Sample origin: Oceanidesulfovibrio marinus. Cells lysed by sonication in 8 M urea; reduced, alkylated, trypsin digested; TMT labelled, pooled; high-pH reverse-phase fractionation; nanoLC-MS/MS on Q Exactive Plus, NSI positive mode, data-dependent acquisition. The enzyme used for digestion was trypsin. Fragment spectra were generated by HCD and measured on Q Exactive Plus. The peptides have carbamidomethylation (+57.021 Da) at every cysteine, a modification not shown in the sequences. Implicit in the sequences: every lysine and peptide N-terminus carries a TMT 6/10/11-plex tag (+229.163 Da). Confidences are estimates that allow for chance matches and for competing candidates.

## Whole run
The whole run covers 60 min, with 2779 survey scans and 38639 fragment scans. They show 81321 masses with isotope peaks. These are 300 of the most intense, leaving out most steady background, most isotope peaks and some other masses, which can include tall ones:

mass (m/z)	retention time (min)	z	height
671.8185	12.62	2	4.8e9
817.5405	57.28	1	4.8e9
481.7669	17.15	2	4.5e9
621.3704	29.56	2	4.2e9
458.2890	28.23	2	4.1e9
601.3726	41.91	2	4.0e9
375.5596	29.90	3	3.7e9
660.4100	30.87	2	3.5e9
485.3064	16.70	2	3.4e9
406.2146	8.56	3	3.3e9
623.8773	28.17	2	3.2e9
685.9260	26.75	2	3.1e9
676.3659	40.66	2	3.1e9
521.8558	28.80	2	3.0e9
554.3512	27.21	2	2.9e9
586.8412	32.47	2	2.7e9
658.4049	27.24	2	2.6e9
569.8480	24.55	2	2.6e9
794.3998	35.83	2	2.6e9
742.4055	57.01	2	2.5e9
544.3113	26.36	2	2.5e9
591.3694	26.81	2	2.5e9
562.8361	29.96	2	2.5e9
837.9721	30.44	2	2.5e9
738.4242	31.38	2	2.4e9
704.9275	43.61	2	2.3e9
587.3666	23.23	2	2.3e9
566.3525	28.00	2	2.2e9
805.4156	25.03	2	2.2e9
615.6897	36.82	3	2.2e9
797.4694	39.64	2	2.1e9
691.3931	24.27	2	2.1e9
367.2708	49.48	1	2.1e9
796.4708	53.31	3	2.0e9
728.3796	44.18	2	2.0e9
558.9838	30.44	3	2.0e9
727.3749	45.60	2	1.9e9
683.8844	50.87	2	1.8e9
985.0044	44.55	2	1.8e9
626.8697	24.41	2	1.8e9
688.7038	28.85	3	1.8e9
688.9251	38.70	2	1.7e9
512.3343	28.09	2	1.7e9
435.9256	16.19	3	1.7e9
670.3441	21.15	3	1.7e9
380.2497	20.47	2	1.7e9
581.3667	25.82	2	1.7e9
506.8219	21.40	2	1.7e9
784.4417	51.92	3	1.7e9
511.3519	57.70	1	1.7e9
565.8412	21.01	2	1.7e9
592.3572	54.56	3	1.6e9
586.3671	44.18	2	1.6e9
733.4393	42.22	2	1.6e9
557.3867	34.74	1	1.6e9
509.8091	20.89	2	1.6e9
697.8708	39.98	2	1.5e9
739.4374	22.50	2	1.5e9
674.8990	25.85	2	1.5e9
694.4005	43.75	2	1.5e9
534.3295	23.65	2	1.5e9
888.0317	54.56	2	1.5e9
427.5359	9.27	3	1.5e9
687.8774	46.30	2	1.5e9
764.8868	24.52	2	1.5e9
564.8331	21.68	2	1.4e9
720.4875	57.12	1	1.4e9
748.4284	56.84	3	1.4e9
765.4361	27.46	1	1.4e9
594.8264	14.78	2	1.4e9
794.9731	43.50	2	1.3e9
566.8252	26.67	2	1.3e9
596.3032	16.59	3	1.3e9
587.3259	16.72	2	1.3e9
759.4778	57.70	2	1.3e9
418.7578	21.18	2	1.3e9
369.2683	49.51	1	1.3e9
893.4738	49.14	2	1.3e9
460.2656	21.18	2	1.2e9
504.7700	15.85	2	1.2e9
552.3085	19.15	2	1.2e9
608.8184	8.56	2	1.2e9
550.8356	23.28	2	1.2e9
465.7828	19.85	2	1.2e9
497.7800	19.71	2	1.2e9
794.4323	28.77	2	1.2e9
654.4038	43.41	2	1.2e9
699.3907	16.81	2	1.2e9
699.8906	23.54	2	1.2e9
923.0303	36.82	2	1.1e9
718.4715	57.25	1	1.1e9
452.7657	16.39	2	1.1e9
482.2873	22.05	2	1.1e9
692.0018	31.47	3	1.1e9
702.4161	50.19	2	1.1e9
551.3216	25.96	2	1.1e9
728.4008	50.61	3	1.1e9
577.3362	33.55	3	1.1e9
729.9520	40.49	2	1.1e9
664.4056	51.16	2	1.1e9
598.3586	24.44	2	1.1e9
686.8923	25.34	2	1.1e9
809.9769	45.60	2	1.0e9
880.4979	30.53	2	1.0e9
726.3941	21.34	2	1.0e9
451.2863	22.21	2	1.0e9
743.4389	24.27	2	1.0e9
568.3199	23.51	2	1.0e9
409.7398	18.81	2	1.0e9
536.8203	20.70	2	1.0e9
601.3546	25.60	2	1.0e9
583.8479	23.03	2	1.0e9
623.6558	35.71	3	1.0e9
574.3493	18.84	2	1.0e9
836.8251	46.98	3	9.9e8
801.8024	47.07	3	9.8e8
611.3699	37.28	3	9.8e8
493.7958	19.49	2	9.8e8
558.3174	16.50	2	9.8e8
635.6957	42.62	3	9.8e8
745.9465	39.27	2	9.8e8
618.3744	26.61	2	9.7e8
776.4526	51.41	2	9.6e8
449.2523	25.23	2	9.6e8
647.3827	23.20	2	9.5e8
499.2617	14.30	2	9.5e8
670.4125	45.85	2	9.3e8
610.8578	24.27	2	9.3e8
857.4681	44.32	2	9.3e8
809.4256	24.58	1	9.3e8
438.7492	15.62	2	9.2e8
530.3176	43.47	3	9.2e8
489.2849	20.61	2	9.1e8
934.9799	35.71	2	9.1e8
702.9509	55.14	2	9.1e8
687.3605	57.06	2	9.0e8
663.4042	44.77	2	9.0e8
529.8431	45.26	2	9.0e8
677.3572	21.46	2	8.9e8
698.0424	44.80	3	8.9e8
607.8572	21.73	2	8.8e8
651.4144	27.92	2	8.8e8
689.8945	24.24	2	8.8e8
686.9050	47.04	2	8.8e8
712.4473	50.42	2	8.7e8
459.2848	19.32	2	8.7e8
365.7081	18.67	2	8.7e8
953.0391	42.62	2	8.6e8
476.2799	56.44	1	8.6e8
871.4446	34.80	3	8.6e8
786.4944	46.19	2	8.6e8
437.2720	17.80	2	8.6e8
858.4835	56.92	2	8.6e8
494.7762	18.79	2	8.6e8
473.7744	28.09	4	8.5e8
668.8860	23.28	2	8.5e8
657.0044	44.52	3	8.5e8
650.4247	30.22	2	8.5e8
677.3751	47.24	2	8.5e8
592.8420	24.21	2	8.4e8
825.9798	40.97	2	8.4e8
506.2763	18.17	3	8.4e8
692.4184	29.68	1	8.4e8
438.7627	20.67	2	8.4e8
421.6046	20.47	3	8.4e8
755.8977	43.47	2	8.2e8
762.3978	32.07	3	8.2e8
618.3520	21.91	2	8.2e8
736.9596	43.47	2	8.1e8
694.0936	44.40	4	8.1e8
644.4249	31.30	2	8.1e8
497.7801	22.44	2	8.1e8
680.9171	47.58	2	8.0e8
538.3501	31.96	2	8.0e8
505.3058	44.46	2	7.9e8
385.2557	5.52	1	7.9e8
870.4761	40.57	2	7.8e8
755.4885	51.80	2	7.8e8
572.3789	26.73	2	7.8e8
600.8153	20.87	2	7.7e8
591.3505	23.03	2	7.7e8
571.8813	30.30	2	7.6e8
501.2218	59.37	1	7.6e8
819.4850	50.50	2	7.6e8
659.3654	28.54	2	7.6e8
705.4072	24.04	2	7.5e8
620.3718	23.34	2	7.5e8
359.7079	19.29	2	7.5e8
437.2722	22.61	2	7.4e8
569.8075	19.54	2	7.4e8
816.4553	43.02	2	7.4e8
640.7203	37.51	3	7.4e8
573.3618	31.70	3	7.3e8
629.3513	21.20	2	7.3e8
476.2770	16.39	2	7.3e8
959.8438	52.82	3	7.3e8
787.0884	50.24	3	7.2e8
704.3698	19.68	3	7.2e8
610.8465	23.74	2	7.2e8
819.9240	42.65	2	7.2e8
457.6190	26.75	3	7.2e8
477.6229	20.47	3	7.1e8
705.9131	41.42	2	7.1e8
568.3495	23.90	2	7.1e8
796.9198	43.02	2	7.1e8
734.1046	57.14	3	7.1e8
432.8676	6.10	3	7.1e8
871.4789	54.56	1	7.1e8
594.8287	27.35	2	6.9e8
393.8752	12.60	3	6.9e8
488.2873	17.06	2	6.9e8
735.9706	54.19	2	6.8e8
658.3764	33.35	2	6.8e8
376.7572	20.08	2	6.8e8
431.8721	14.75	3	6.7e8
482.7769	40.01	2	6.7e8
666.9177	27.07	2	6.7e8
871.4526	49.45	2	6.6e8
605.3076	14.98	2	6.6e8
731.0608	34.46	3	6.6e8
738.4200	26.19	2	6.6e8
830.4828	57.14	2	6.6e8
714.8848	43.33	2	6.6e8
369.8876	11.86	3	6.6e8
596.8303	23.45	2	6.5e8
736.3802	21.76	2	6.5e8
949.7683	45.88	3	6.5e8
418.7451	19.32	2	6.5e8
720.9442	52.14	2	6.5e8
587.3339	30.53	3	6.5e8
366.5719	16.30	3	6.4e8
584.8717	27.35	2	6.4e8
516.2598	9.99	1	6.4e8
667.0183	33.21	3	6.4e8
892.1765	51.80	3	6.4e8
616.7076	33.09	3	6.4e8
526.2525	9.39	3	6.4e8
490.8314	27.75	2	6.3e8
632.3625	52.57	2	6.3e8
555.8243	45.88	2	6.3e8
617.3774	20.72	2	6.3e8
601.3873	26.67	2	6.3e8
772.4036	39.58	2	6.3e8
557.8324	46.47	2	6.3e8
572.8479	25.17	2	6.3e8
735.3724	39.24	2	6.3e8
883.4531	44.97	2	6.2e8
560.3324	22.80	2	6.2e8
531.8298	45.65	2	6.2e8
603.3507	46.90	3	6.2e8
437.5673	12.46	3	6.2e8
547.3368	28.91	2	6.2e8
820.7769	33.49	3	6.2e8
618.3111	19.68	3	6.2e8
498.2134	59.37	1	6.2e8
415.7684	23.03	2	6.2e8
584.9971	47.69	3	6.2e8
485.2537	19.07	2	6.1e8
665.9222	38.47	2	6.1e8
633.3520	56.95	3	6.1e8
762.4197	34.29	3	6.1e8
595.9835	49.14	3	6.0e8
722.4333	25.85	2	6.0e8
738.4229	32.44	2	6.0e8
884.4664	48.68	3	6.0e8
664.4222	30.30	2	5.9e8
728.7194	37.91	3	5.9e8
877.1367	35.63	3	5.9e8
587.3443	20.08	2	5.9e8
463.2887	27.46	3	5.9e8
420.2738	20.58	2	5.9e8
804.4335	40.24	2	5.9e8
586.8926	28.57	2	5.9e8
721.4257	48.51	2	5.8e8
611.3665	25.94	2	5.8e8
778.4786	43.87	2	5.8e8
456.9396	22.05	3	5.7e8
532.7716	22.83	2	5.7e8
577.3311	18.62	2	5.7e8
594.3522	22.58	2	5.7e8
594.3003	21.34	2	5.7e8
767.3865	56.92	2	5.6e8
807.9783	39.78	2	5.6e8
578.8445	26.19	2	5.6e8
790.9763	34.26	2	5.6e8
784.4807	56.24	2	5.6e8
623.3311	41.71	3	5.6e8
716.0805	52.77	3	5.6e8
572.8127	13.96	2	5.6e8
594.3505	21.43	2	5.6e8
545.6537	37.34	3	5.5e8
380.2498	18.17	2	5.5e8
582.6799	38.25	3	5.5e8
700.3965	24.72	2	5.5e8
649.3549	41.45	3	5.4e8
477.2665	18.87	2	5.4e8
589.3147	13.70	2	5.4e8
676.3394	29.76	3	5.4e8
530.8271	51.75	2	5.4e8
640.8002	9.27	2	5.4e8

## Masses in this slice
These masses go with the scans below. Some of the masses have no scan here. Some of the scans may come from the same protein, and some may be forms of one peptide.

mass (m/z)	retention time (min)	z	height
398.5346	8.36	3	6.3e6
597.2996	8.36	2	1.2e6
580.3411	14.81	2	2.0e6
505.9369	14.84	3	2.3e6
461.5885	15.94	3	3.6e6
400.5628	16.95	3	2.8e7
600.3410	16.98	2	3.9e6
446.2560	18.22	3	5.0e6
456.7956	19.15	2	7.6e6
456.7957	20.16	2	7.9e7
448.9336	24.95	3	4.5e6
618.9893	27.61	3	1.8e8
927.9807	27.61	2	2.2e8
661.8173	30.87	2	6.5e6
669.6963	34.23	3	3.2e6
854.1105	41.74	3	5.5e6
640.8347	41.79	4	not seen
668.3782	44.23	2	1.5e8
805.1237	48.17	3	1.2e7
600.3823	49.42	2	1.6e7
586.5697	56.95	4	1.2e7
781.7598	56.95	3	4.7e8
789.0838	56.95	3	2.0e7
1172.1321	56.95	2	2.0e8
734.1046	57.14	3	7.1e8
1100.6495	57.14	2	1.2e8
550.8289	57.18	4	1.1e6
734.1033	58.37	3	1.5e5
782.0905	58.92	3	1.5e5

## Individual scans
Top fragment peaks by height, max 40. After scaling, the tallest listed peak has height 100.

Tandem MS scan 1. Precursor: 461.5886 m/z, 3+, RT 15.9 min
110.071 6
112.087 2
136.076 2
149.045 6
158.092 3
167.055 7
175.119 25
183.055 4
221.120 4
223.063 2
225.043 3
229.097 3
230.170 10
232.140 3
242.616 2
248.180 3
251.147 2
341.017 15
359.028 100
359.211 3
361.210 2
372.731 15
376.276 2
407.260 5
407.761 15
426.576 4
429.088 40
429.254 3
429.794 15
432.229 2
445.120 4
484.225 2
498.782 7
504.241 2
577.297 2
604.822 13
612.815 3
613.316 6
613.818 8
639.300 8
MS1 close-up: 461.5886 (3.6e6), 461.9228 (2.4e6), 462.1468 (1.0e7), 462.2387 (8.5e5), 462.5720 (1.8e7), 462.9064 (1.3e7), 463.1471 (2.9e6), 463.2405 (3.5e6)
Assigned peaks:
ion	m/z
Imm-R-NH3	112.09
Imm-Y	136.08
y1-NH3+	158.09
y1+	175.12
cleaved tag	230.17
b1+	361.21
y4++	372.73
b4++	498.78
b6++	604.82
b3+	639.30
Likeliest peptide: MYDKPDR, 95%
From: Uncharacterized protein (E8L03_15010, A0ABX6NKK2)

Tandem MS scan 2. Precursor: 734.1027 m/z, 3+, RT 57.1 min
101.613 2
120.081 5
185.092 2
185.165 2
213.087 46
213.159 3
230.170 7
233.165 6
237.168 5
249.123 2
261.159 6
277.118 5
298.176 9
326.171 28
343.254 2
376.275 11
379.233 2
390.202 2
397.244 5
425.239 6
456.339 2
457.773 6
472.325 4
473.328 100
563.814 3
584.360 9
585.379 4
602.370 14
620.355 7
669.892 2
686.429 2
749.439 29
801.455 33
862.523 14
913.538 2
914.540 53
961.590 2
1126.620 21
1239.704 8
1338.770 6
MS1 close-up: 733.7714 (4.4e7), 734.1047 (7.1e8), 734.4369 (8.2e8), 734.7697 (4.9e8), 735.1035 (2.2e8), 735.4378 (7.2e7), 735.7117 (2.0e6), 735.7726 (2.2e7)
Assigned peaks:
ion	m/z
Imm-F	120.08
int PD-CO	185.09
int LV-CO	185.17
int PD	213.09
int LV	213.16
cleaved tag	230.17
int IF-CO	233.17
y2++	237.17
int FE-CO	249.12
int IF	261.16
int FE	277.12
int DIP	326.17
b1+	343.25
y1+	376.28
int IFE	390.20
int PDLV	425.24
b2+	456.34
y2+	473.33
y3-H2O+	584.36
b3+	585.38
y3+	602.37
b4+	686.43
y4+	749.44
b5+	801.46
y5+	862.52
b6+	914.54
y6+	961.59
b8+	1126.62
b9+	1239.70
b10+	1338.77
Likeliest peptide: LIETDIPDLVIFEPK, 99%
From: dTDP-4-dehydrorhamnose 3,5-epimerase (rfbC, A0A6P1ZQ69)

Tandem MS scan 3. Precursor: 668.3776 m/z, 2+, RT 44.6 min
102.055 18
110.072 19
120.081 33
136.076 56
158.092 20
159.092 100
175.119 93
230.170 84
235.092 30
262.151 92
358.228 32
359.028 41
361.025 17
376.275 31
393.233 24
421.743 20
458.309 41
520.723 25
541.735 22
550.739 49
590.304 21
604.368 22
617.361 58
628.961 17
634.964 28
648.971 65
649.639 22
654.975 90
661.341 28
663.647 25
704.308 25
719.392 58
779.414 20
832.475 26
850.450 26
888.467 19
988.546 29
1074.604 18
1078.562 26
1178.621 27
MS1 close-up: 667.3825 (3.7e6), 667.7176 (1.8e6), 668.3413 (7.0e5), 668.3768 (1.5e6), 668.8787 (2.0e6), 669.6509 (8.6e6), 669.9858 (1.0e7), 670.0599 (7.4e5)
Assigned peaks:
ion	m/z
Imm-E	102.06
Imm-F	120.08
y1-NH3+	158.09
y1+	175.12
cleaved tag	230.17
y2+	262.15
b1+	358.23
b3+	604.37
y5+	617.36
b4+	719.39
b5+	832.48
b7+	1074.60
Likeliest peptide: QFVDLLESR, 99%
From: DJ-1/PfpI family protein (E8L03_12615, A0ABX6NGM7)

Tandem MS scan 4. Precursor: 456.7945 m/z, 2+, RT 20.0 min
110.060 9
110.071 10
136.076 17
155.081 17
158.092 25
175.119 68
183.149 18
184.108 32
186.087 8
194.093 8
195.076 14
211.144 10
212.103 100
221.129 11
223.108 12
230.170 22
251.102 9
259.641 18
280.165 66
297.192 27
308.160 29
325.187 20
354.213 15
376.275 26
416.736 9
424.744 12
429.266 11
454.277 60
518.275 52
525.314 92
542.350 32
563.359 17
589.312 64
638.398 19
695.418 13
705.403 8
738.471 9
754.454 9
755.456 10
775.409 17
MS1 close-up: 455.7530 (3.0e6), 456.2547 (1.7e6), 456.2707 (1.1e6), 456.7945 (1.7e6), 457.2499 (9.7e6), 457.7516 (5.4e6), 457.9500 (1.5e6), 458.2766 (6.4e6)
Assigned peaks:
ion	m/z
y1-NH3+	158.09
y1+	175.12
cleaved tag	230.17
y3-NH3+	354.21
b3+	429.27
b4+	542.35
b6+	738.47
Likeliest peptide: AAGIPVR, 95%
From: Aminotransferase class I/II-fold pyridoxal phosphate-dependent enzyme (E8L03_16215, A0ABX6NIC0)

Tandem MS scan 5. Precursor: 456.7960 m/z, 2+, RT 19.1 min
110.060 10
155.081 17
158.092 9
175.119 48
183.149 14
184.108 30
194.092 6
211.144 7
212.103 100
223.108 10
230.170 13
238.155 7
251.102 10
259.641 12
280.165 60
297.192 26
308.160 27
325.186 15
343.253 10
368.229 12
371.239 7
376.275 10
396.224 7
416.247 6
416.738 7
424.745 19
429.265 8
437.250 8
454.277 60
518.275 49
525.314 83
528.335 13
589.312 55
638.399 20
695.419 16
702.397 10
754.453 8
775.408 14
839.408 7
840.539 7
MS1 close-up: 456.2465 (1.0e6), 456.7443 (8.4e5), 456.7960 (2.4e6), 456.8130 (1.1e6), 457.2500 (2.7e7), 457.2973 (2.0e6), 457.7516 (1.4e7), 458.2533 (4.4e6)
Assigned peaks:
ion	m/z
y1-NH3+	158.09
y1+	175.12
cleaved tag	230.17
y3+	371.24
b3+	429.27
Likeliest peptide: AAGIPVR, 85%
From: Aminotransferase class I/II-fold pyridoxal phosphate-dependent enzyme (E8L03_16215, A0ABX6NIC0)

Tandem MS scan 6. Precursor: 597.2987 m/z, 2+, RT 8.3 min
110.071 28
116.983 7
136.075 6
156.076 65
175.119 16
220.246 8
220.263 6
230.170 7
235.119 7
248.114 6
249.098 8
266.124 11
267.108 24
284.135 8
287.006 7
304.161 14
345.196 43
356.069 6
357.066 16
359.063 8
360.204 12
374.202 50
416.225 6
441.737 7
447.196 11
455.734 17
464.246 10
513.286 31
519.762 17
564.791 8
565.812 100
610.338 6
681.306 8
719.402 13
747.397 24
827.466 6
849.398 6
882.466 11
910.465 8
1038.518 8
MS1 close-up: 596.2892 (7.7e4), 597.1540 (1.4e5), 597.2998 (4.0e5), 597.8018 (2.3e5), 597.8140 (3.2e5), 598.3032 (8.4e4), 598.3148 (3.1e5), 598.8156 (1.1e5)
Assigned peaks:
ion	m/z
Imm-H	110.07
Imm-Y	136.08
y1+	156.08
cleaved tag	230.17
int PH	235.12
y2-H2O+	266.12
y2-NH3+	267.11
y2+	284.14
b1+	345.20
b5++	374.20
y3+	447.20
b6++	455.73
b3+	513.29
b7++	519.76
b4+	610.34
y5+	681.31
a5+	719.40
b5+	747.40
y7+	849.40
a6+	882.47
b6+	910.47
b7+	1038.52
Likeliest peptide: DPAPHYQH, 99%
From: Aminotransferase class I/II-fold pyridoxal phosphate-dependent enzyme (E8L03_16215, A0ABX6NIC0)

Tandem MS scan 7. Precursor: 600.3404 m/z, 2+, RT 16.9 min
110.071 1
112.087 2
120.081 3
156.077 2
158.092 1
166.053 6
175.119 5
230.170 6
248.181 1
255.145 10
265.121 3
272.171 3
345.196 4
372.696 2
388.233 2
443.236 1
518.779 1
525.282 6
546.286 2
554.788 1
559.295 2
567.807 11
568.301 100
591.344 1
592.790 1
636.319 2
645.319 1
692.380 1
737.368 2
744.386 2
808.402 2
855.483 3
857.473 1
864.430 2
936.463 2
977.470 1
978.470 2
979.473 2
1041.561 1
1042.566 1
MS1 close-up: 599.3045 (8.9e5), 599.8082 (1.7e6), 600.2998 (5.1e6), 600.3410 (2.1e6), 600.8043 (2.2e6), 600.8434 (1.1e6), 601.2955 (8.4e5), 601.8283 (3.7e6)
Assigned peaks:
ion	m/z
Imm-H	110.07
Imm-R-NH3	112.09
y1-NH3+	158.09
y1+	175.12
cleaved tag	230.17
y2-NH3+	255.15
y2+	272.17
b1+	345.20
b4++	372.70
b3+	645.32
b4+	744.39
y7+	855.48
b5+	857.47
Likeliest peptide: DHYVIAPR, 99%
From: N-acetyltransferase (DQK91_07260, A0A6P1ZIR3)

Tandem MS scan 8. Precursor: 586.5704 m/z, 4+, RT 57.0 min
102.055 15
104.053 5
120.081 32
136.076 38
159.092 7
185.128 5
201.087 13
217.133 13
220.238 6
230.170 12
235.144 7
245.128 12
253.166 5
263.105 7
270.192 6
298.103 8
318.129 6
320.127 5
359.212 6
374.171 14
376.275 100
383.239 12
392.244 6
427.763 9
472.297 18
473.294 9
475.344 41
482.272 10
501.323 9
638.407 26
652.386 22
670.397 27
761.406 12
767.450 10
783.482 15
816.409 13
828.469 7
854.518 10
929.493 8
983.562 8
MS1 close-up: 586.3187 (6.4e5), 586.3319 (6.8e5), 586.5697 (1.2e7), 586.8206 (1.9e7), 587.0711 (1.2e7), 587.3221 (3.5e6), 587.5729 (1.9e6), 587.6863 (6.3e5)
Assigned peaks:
ion	m/z
Imm-E	102.06
Imm-F	120.08
Imm-Y	136.08
int LA	185.13
int AE	201.09
int PF-CO	217.13
cleaved tag	230.17
int PF	245.13
int FD	263.11
b1+	359.21
int PFE	374.17
y1+	376.28
b2+	472.30
y2+	475.34
y3+	638.41
b4-H2O+	652.39
b4+	670.40
y4+	767.45
b5+	783.48
b6+	854.52
b7+	983.56
Likeliest peptide: ELPTLAEFDSPFEYVK, 99%
From: dTDP-4-dehydrorhamnose 3,5-epimerase (rfbC, A0A6P1ZQ69)

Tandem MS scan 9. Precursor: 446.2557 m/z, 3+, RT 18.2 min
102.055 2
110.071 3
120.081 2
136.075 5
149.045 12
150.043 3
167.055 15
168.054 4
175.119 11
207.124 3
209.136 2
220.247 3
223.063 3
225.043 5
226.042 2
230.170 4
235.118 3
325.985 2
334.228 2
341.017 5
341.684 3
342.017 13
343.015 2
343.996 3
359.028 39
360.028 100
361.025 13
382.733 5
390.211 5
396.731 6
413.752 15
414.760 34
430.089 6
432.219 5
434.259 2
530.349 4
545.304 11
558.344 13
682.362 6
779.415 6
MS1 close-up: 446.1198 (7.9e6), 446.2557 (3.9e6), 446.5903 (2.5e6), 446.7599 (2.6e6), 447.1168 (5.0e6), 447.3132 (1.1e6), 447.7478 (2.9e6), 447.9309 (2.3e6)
Assigned peaks:
ion	m/z
Imm-E	102.06
Imm-H	110.07
y1+	175.12
cleaved tag	230.17
y5++	341.68
y6++	390.21
b5++	396.73
y3+	432.22
a3+	530.35
y4+	545.30
b3+	558.34
y5+	682.36
y6+	779.42
Likeliest peptide: SQLPHLQER, 99%
From: Aminotransferase class I/II-fold pyridoxal phosphate-dependent enzyme (E8L03_16215, A0ABX6NIC0)

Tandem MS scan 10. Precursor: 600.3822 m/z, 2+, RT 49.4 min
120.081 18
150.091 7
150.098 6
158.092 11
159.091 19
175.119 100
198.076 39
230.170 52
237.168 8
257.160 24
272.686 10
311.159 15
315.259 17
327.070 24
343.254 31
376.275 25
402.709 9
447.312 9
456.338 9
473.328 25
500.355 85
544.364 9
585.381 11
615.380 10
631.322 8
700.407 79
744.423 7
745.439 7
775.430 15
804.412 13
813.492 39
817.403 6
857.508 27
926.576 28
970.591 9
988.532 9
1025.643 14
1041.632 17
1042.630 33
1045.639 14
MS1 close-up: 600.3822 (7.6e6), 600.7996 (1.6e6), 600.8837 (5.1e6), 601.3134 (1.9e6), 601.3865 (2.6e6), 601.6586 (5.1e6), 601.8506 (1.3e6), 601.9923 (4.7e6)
Assigned peaks:
ion	m/z
y1-NH3+	158.09
y1+	175.12
cleaved tag	230.17
y2-NH3+	257.16
a1+	315.26
b1+	343.25
b2+	456.34
y4+	500.36
b3+	585.38
y5+	615.38
b4+	700.41
y6+	744.42
b5+	813.49
y7+	857.51
b6+	926.58
b7+	1025.64
Likeliest peptide: ILEDIIVR, 99%
From: SLH domain-containing protein (DQK91_11995, A0A6P1ZGI0)

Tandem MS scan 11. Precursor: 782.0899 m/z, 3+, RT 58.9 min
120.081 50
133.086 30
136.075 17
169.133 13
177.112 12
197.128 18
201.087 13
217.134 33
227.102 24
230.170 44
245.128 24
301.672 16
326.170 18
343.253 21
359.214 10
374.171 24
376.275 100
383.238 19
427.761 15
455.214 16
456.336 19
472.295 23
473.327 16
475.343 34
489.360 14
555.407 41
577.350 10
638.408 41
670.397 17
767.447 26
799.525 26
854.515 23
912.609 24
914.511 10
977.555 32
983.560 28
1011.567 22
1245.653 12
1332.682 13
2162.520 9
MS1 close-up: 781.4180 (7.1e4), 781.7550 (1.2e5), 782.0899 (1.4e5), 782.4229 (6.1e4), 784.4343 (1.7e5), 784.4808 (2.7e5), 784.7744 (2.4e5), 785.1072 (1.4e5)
Assigned peaks:
ion	m/z
Imm-F	120.08
Imm-Y	136.08
int AE	201.09
int PF-CO	217.13
cleaved tag	230.17
int PF	245.13
b1+	359.21
int PFE	374.17
y1+	376.28
b2+	472.30
y2+	475.34
y3+	638.41
b4+	670.40
y4+	767.45
b6+	854.52
y5+	914.51
b7+	983.56
y6+	1011.57
b9+	1245.65
b10+	1332.68
Likeliest peptide: ELPTLAEFDSPFEYVK with an M+1 precursor, 99%
From: dTDP-4-dehydrorhamnose 3,5-epimerase (rfbC, A0A6P1ZQ69)

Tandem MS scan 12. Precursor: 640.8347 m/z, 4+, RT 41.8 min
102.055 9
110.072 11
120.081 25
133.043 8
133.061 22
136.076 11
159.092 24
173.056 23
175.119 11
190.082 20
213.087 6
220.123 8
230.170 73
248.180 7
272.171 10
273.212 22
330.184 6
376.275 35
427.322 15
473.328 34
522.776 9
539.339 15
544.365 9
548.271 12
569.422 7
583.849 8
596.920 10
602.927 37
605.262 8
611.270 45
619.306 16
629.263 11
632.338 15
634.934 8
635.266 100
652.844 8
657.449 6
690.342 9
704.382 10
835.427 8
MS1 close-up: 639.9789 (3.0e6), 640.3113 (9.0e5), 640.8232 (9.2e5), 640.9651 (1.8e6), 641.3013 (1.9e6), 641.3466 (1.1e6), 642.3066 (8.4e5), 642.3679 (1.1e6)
Assigned peaks:
ion	m/z
Imm-E	102.06
Imm-H	110.07
Imm-F	120.08
Imm-Y	136.08
cleaved tag	230.17
y1+	376.28
y6++	522.78
y2+	539.34
b10++	652.84
Likeliest peptide: GFAHGYVTLEPDTEFQYK, 60%
From: dTDP-4-dehydrorhamnose 3,5-epimerase (rfbC, A0A6P1ZQ69), if the peptide is right

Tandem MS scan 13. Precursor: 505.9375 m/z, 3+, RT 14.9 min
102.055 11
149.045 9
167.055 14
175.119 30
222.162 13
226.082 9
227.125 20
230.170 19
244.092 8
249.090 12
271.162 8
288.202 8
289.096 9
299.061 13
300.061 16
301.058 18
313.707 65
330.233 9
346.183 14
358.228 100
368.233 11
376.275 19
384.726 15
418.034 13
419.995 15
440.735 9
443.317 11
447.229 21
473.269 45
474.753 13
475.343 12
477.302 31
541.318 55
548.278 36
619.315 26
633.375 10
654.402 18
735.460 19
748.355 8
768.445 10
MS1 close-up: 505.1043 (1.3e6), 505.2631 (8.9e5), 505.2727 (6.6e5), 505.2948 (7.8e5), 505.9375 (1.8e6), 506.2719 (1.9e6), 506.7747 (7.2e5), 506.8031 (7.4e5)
Assigned peaks: -
Likeliest peptide: unassigned

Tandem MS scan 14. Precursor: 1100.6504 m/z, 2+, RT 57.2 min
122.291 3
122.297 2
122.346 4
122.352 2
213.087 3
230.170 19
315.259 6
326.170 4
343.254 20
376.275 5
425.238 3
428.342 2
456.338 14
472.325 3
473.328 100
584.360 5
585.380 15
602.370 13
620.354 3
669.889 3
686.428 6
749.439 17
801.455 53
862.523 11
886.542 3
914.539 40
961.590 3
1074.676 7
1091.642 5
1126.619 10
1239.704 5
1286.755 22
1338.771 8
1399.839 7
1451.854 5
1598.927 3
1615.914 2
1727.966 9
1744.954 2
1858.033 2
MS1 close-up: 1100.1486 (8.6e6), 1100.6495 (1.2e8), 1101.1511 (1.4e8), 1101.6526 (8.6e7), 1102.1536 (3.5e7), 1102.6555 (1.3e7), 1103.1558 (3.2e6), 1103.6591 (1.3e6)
Same neutral mass as scan 2, in a different charge state and at about the same time. Shared peaks include scan 2's b9+, b10+, y1+, y2+, y3+, y4+, y5+ and y6+.
Assigned peaks:
ion	m/z
int PD	213.09
cleaved tag	230.17
a1+	315.26
int DIP	326.17
b1+	343.25
y1+	376.28
int PDLV	425.24
a2+	428.34
b2+	456.34
y2+	473.33
y3-H2O+	584.36
b3+	585.38
y3+	602.37
b4+	686.43
y4+	749.44
b5+	801.46
y5+	862.52
a6+	886.54
b6+	914.54
y6+	961.59
y7+	1074.68
parent-H2O++	1091.64
b8+	1126.62
b9+	1239.70
y9+	1286.76
b10+	1338.77
y10+	1399.84
b11+	1451.85
b12+	1598.93
y12+	1615.91
b13+	1727.97
y13+	1744.95
y14+	1858.03
Likeliest peptide: LIETDIPDLVIFEPK, 99%
From: dTDP-4-dehydrorhamnose 3,5-epimerase (rfbC, A0A6P1ZQ69)

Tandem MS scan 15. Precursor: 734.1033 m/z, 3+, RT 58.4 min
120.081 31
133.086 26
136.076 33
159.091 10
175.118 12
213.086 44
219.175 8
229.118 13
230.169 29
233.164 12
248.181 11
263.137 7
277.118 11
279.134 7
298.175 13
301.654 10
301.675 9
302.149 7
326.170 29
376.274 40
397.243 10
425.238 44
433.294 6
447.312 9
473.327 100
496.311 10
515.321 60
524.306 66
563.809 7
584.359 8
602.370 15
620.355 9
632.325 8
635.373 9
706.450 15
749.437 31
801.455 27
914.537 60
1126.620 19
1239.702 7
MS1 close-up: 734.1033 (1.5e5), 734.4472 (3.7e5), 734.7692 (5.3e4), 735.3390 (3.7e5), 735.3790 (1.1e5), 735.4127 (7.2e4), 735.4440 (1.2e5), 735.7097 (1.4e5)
The same precursor as scan 2. Shared peaks include that scan's b5+, b6+, b8+, b9+, y1+, y2+, y3+ and y4+.
Assigned peaks:
ion	m/z
Imm-F	120.08
cleaved tag	230.17
int DIP	326.17
y1+	376.27
int PDLV	425.24
y2+	473.33
y3-H2O+	584.36
y3+	602.37
y9-NH3++	635.37
y4+	749.44
b5+	801.46
b6+	914.54
b8+	1126.62
b9+	1239.70
Likeliest peptide: LIETDIPDLVIFEPK, 99%
From: dTDP-4-dehydrorhamnose 3,5-epimerase (rfbC, A0A6P1ZQ69)

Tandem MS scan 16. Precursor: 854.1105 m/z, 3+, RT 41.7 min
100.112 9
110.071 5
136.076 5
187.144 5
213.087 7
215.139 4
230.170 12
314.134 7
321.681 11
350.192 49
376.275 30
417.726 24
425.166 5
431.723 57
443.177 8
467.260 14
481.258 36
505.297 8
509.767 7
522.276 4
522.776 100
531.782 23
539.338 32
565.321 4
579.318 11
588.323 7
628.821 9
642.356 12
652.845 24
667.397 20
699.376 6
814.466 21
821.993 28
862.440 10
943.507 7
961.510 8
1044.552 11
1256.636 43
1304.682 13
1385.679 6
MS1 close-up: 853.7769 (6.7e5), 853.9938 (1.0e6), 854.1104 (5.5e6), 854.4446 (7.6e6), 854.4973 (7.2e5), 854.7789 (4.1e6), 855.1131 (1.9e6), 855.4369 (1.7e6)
Assigned peaks:
ion	m/z
Imm-H	110.07
Imm-Y	136.08
int TL-CO	187.14
int PD	213.09
int TL	215.14
cleaved tag	230.17
int PDT	314.13
b4++	321.68
b5++	350.19
y1+	376.28
b6++	431.72
int EPDT	443.18
b7++	481.26
b3+	505.30
y6++	522.78
b8++	531.78
y2+	539.34
b9-H2O++	579.32
b9++	588.32
y8++	628.82
b4+	642.36
b10++	652.85
y3+	667.40
b5+	699.38
y4+	814.47
b6+	862.44
y5+	943.51
b7+	961.51
y6+	1044.55
y8+	1256.64
b10+	1304.68
y9+	1385.68
Likeliest peptide: GFAHGYVTLEPDTEFQYK, 99%
From: dTDP-4-dehydrorhamnose 3,5-epimerase (rfbC, A0A6P1ZQ69)

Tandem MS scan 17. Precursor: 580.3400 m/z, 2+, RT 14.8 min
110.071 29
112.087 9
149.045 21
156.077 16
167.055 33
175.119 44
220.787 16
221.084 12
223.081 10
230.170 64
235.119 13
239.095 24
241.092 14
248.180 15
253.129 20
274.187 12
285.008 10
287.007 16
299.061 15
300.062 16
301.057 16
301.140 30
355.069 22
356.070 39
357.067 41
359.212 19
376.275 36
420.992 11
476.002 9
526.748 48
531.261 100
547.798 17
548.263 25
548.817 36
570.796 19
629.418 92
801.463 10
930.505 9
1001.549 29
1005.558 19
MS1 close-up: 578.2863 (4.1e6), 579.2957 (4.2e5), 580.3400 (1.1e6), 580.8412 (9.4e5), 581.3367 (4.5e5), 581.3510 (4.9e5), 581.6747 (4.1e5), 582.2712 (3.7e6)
Assigned peaks:
ion	m/z
cleaved tag	230.17
b1+	359.21
y1+	376.28
b3+	531.26
y4+	629.42
y6+	801.46
Likeliest peptide: EGDGPVK, 85%
From: N-acetyltransferase (DQK91_07260, A0A6P1ZIR3)

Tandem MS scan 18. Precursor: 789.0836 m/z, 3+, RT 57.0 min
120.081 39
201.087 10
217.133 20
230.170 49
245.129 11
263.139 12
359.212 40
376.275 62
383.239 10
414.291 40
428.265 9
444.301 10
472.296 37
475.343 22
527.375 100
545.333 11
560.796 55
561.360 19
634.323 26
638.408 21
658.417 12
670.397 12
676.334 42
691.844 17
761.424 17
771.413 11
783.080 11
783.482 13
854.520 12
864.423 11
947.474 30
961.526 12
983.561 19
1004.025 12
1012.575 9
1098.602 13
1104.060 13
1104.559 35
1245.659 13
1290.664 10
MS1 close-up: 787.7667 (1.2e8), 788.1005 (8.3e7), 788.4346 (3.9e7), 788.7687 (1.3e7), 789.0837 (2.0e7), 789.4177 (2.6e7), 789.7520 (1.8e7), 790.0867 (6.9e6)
Against scan 8, this peptide measures about 21.98 Da heavier. Shared peaks include scan 8's b2+, b4+, b5+, b6+, b7+, y1+, y2+ and y3+.
Assigned peaks:
ion	m/z
Imm-F	120.08
cleaved tag	230.17
b1+	359.21
y1+	376.28
a2+	444.30
b2+	472.30
y2+	475.34
y3+	638.41
b4+	670.40
y9++	691.84
parent-H2O+++	783.08
b5+	783.48
b6+	854.52
y14++	947.47
b7+	983.56
y15++	1004.03
y7+	1098.60
Likeliest peptide: ELPTLAEFDSPFEYVK and a sodium ion in place of a proton (+21.982 Da), position not fixed by the fragments, 90%
From: dTDP-4-dehydrorhamnose 3,5-epimerase (rfbC, A0A6P1ZQ69)

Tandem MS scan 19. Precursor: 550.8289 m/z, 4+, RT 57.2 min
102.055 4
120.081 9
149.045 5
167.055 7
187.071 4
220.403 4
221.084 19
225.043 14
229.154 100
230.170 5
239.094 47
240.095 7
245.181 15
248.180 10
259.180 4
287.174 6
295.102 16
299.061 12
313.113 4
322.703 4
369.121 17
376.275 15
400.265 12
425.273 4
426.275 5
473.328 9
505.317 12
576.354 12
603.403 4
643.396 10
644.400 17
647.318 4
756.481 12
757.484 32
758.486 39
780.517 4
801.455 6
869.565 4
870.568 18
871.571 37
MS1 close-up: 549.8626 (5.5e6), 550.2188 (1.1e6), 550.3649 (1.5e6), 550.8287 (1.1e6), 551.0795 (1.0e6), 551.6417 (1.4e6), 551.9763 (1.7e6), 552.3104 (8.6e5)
Same neutral mass as scan 2, at another charge and at about the same time. Shared peaks include scan 2's b5+, y1+ and y2+.
Assigned peaks:
ion	m/z
Imm-E	102.06
Imm-F	120.08
cleaved tag	230.17
y1+	376.28
y2+	473.33
b5+	801.46
Likeliest peptide: LIETDIPDLVIFEPK, 60%
From: dTDP-4-dehydrorhamnose 3,5-epimerase (rfbC, A0A6P1ZQ69), if the peptide is right

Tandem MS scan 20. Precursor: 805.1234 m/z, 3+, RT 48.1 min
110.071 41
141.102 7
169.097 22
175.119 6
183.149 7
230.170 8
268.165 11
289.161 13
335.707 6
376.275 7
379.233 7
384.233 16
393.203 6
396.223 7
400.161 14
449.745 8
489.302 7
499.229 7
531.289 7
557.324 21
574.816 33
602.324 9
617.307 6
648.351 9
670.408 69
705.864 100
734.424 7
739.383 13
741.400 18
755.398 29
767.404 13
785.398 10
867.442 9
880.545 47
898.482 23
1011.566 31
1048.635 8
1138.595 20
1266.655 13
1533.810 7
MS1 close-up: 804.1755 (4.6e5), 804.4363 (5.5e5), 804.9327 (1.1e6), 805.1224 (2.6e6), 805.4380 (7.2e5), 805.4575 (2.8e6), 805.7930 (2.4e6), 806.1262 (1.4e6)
Assigned peaks:
ion	m/z
Imm-H	110.07
int PA-CO	141.10
int PA	169.10
y1+	175.12
cleaved tag	230.17
int PAV	268.17
y2+	289.16
int PLPA	379.23
int PAVQ	396.22
y4+	531.29
b4+	557.32
y5+	602.32
b5+	670.41
y6+	739.38
y14++	767.40
y7+	867.44
b7+	880.55
b9+	1048.64
y10+	1138.60
y11+	1266.66
y14+	1533.81
Likeliest peptide: AQGALPLPAVQGTLQHALENR, 99%
From: SagB/ThcOx family dehydrogenase (E8L03_10665, A0ABX6NFL2)

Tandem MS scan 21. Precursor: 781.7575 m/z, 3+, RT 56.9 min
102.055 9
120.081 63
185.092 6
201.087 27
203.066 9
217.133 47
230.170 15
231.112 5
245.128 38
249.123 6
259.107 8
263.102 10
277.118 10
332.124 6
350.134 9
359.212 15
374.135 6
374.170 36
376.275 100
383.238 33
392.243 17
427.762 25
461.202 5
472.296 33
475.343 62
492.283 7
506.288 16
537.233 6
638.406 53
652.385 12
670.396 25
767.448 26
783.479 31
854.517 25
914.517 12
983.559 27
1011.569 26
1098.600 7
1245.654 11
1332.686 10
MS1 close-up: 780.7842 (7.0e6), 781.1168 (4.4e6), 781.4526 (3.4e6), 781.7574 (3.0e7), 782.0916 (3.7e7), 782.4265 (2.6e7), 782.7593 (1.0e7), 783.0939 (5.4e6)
Same neutral mass as scan 8, in a different charge state and at about the same time. The peaks in common include scan 8's b4+, b5+, b6+, b7+, y1+, y2+, y3+ and y4+.
Assigned peaks:
ion	m/z
Imm-E	102.06
Imm-F	120.08
int SP	185.09
int AE	201.09
int DS	203.07
int PF-CO	217.13
cleaved tag	230.17
int PF	245.13
int EF-CO	249.12
int EF-H2O	259.11
int FD	263.10
int EF	277.12
int FDS-H2O	332.12
int FDS	350.13
b1+	359.21
int PFE	374.17
y1+	376.28
int SPFE	461.20
b2+	472.30
y2+	475.34
y6++	506.29
int PFEY	537.23
y3+	638.41
b4-H2O+	652.39
b4+	670.40
y4+	767.45
b5+	783.48
b6+	854.52
y5+	914.52
b7+	983.56
y6+	1011.57
y7+	1098.60
b9+	1245.65
b10+	1332.69
Likeliest peptide: ELPTLAEFDSPFEYVK, 99%
From: dTDP-4-dehydrorhamnose 3,5-epimerase (rfbC, A0A6P1ZQ69)

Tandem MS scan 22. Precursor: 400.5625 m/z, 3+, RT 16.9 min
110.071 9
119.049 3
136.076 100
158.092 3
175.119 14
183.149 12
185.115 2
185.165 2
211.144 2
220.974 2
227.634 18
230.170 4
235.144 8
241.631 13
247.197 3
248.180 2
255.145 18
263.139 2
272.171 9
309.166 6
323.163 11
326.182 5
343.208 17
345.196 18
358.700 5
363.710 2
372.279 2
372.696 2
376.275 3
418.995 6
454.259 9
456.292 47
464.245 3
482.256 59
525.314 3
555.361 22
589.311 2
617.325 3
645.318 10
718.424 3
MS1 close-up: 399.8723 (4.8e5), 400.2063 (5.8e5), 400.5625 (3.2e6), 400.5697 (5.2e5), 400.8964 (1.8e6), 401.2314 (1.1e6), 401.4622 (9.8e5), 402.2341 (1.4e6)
Same neutral mass as scan 7, at another charge and at about the same time. The peaks in common include scan 7's b1+, b3+, b4++, y1+ and y2+.
Assigned peaks:
ion	m/z
Imm-H	110.07
Imm-Y	136.08
y1-NH3+	158.09
y1+	175.12
cleaved tag	230.17
int YV-CO	235.14
b2++	241.63
y2-NH3+	255.15
int YV	263.14
y2+	272.17
b3++	323.16
y3-NH3+	326.18
y3+	343.21
b1+	345.20
b4++	372.70
a2+	454.26
y4+	456.29
b2-H2O+	464.25
b2+	482.26
y5+	555.36
a3+	617.33
b3+	645.32
y6+	718.42
Likeliest peptide: DHYVIAPR, 99%
From: N-acetyltransferase (DQK91_07260, A0A6P1ZIR3)

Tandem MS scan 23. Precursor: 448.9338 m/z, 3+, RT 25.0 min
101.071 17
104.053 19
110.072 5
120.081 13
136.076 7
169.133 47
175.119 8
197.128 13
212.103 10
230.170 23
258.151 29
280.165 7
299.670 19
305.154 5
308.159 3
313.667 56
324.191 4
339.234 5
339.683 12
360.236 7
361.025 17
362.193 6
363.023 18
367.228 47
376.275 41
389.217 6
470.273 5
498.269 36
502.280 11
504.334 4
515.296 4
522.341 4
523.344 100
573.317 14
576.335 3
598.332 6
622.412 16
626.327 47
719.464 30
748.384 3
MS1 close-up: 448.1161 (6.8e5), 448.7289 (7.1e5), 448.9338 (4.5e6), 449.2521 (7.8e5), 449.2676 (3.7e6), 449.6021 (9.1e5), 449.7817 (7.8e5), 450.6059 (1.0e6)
Assigned peaks:
ion	m/z
Imm-Q	101.07
Imm-M	104.05
Imm-H	110.07
Imm-F	120.08
int PV-CO	169.13
int PV	197.13
cleaved tag	230.17
b3-NH3++	305.15
b3++	313.67
a1+	339.23
y4++	360.24
b4++	362.19
b1+	367.23
y1+	376.28
a2+	470.27
b2+	498.27
y2+	523.34
a3+	598.33
y3+	622.41
b3+	626.33
y4+	719.46
Likeliest peptide: HMQPVFK, 99%
From: Aminotransferase class I/II-fold pyridoxal phosphate-dependent enzyme (E8L03_16215, A0ABX6NIC0)

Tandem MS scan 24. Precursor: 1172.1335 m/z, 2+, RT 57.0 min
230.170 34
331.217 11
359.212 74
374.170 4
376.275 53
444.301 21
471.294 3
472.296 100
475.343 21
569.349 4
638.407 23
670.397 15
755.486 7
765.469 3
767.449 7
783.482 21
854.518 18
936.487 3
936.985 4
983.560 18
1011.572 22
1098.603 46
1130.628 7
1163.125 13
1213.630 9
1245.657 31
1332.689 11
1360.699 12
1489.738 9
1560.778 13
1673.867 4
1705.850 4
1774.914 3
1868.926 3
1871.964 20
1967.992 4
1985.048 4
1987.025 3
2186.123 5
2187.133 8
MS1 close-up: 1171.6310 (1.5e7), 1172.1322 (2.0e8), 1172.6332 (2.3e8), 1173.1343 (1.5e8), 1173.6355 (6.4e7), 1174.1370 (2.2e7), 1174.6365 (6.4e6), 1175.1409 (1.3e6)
Same neutral mass as scan 8, in a different charge state and at about the same time. Recurring here: that scan's b4+, b5+, b6+, b7+, y1+, y2+, y3+ and y4+.
Assigned peaks:
ion	m/z
cleaved tag	230.17
a1+	331.22
b1+	359.21
int PFE	374.17
y1+	376.28
a2+	444.30
b2+	472.30
y2+	475.34
b3+	569.35
y3+	638.41
b4+	670.40
a5+	755.49
b5-H2O+	765.47
y4+	767.45
b5+	783.48
b6+	854.52
y14++	936.49
y14++ 13C	936.99
b7+	983.56
y6+	1011.57
y7+	1098.60
b8+	1130.63
parent-H2O++	1163.13
y8+	1213.63
b9+	1245.66
b10+	1332.69
y9+	1360.70
y10+	1489.74
y11+	1560.78
y12+	1673.87
b13+	1705.85
y13+	1774.91
b14+	1868.93
y14+	1871.96
b15+	1967.99
y15+	1985.05
Likeliest peptide: ELPTLAEFDSPFEYVK, 99%
From: dTDP-4-dehydrorhamnose 3,5-epimerase (rfbC, A0A6P1ZQ69)

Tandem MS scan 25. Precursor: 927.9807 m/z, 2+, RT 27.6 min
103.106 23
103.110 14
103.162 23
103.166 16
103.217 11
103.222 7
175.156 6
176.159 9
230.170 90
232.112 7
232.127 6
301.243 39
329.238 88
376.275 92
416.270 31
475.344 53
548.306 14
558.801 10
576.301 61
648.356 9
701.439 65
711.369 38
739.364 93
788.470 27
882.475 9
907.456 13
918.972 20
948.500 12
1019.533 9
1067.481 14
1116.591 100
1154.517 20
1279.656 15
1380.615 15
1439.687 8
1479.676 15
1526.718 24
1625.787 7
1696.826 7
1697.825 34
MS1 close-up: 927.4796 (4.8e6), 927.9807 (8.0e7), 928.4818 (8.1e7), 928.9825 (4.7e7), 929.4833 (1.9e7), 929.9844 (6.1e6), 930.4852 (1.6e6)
Assigned peaks:
ion	m/z
cleaved tag	230.17
a1+	301.24
b1+	329.24
y1+	376.28
b2+	416.27
y2+	475.34
a3+	548.31
y8++	558.80
b3+	576.30
y4+	701.44
a4+	711.37
b4+	739.36
y5+	788.47
b6+	907.46
parent-H2O++	918.97
y6+	948.50
y7+	1019.53
b7+	1067.48
y8+	1116.59
b8+	1154.52
y9+	1279.66
b10+	1380.62
y10+	1439.69
b11+	1479.68
y11+	1526.72
Likeliest peptide: VSCYPACSPEVK, 99%
From: DJ-1/PfpI family protein (E8L03_12615, A0ABX6NGM7)

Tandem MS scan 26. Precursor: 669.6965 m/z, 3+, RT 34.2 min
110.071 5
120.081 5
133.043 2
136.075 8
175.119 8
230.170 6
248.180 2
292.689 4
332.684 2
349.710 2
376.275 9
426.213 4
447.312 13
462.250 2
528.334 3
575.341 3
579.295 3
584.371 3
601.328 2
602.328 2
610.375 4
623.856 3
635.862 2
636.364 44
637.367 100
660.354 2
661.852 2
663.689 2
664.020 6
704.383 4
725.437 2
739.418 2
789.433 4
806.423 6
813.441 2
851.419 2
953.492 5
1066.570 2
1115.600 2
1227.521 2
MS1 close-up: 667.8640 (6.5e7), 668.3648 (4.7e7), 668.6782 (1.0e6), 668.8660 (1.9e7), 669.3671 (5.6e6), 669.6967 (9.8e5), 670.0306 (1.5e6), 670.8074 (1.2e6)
Assigned peaks:
ion	m/z
Imm-H	110.07
Imm-F	120.08
Imm-Y	136.08
cleaved tag	230.17
y3++	292.69
y4++	349.71
y1+	376.28
y2+	447.31
y6-H2O++	462.25
b3+	528.33
y3+	584.37
y8++	601.33
parent-H2O+++	663.69
parent-NH3+++	664.02
b5+	806.42
y5+	813.44
b6+	953.49
b7+	1066.57
Likeliest peptide: GLQYDFIQDNHAK, 99%
From: dTDP-4-dehydrorhamnose 3,5-epimerase (rfbC, A0A6P1ZQ69)

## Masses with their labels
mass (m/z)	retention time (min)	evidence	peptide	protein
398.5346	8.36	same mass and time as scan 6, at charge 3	DPAPHYQH	Aminotransferase class I/II-fold pyridoxal phosphate-dependent enzyme (A0ABX6NIC0)
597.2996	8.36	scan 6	DPAPHYQH	Aminotransferase class I/II-fold pyridoxal phosphate-dependent enzyme (A0ABX6NIC0)
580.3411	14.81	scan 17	EGDGPVK	N-acetyltransferase (A0A6P1ZIR3)
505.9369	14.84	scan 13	unknown	-
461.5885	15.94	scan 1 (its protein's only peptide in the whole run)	MYDKPDR	Uncharacterized protein (A0ABX6NKK2) (rests on one peptide)
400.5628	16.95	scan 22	DHYVIAPR	N-acetyltransferase (A0A6P1ZIR3)
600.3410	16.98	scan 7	DHYVIAPR	N-acetyltransferase (A0A6P1ZIR3)
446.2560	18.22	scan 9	SQLPHLQER	Aminotransferase class I/II-fold pyridoxal phosphate-dependent enzyme (A0ABX6NIC0)
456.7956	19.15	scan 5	AAGIPVR	Aminotransferase class I/II-fold pyridoxal phosphate-dependent enzyme (A0ABX6NIC0)
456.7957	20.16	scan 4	AAGIPVR	Aminotransferase class I/II-fold pyridoxal phosphate-dependent enzyme (A0ABX6NIC0)
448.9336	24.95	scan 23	HMQPVFK	Aminotransferase class I/II-fold pyridoxal phosphate-dependent enzyme (A0ABX6NIC0)
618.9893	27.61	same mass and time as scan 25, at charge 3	VSCYPACSPEVK	DJ-1/PfpI family protein (A0ABX6NGM7)
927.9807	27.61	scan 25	VSCYPACSPEVK	DJ-1/PfpI family protein (A0ABX6NGM7)
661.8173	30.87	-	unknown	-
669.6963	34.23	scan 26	GLQYDFIQDNHAK	rfbC
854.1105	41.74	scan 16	GFAHGYVTLEPDTEFQYK	rfbC
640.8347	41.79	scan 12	GFAHGYVTLEPDTEFQYK (uncertain)	rfbC, if the peptide is right
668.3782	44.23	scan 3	QFVDLLESR	DJ-1/PfpI family protein (A0ABX6NGM7)
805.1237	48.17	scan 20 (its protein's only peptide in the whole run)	AQGALPLPAVQGTLQHALENR	SagB/ThcOx family dehydrogenase (A0ABX6NFL2) (rests on one peptide)
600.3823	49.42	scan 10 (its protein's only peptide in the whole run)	ILEDIIVR	SLH domain-containing protein (A0A6P1ZGI0) (rests on one peptide)
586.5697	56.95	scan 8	ELPTLAEFDSPFEYVK	rfbC
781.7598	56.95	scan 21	ELPTLAEFDSPFEYVK	rfbC
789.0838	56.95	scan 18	ELPTLAEFDSPFEYVK with a sodium ion in place of a proton (+21.982 Da) (unlocalised)	rfbC
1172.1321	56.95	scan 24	ELPTLAEFDSPFEYVK	rfbC
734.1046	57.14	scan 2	LIETDIPDLVIFEPK	rfbC
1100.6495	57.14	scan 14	LIETDIPDLVIFEPK	rfbC
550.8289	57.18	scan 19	LIETDIPDLVIFEPK (uncertain)	rfbC, if the peptide is right
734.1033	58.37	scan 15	LIETDIPDLVIFEPK	rfbC
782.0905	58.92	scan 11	ELPTLAEFDSPFEYVK with an M+1 precursor	rfbC

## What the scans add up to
- Scans 2, 8, 11, 14, 15, 16, 18, 21, 24 and 26: 4 peptides of dTDP-4-dehydrorhamnose 3,5-epimerase (rfbC, A0A6P1ZQ69). These scans cover residues 3-17, 39-51, 115-132 and 169-184 of its 185 residues. Scans 12 and 19 may belong here too.
- Scans 3 and 25: 2 peptides of DJ-1/PfpI family protein (E8L03_12615, A0ABX6NGM7). These scans cover residues 135-146 and 181-189 of its 189 residues.
- Scans 4, 5, 6, 9 and 23: 4 peptides of Aminotransferase class I/II-fold pyridoxal phosphate-dependent enzyme (E8L03_16215, A0ABX6NIC0). These scans cover residues 128-134, 227-234, 253-261 and 336-342 of its 388 residues.
- Scans 7, 17 and 22: 2 peptides of N-acetyltransferase (DQK91_07260, A0A6P1ZIR3). These scans cover residues 48-62 of its 160 residues.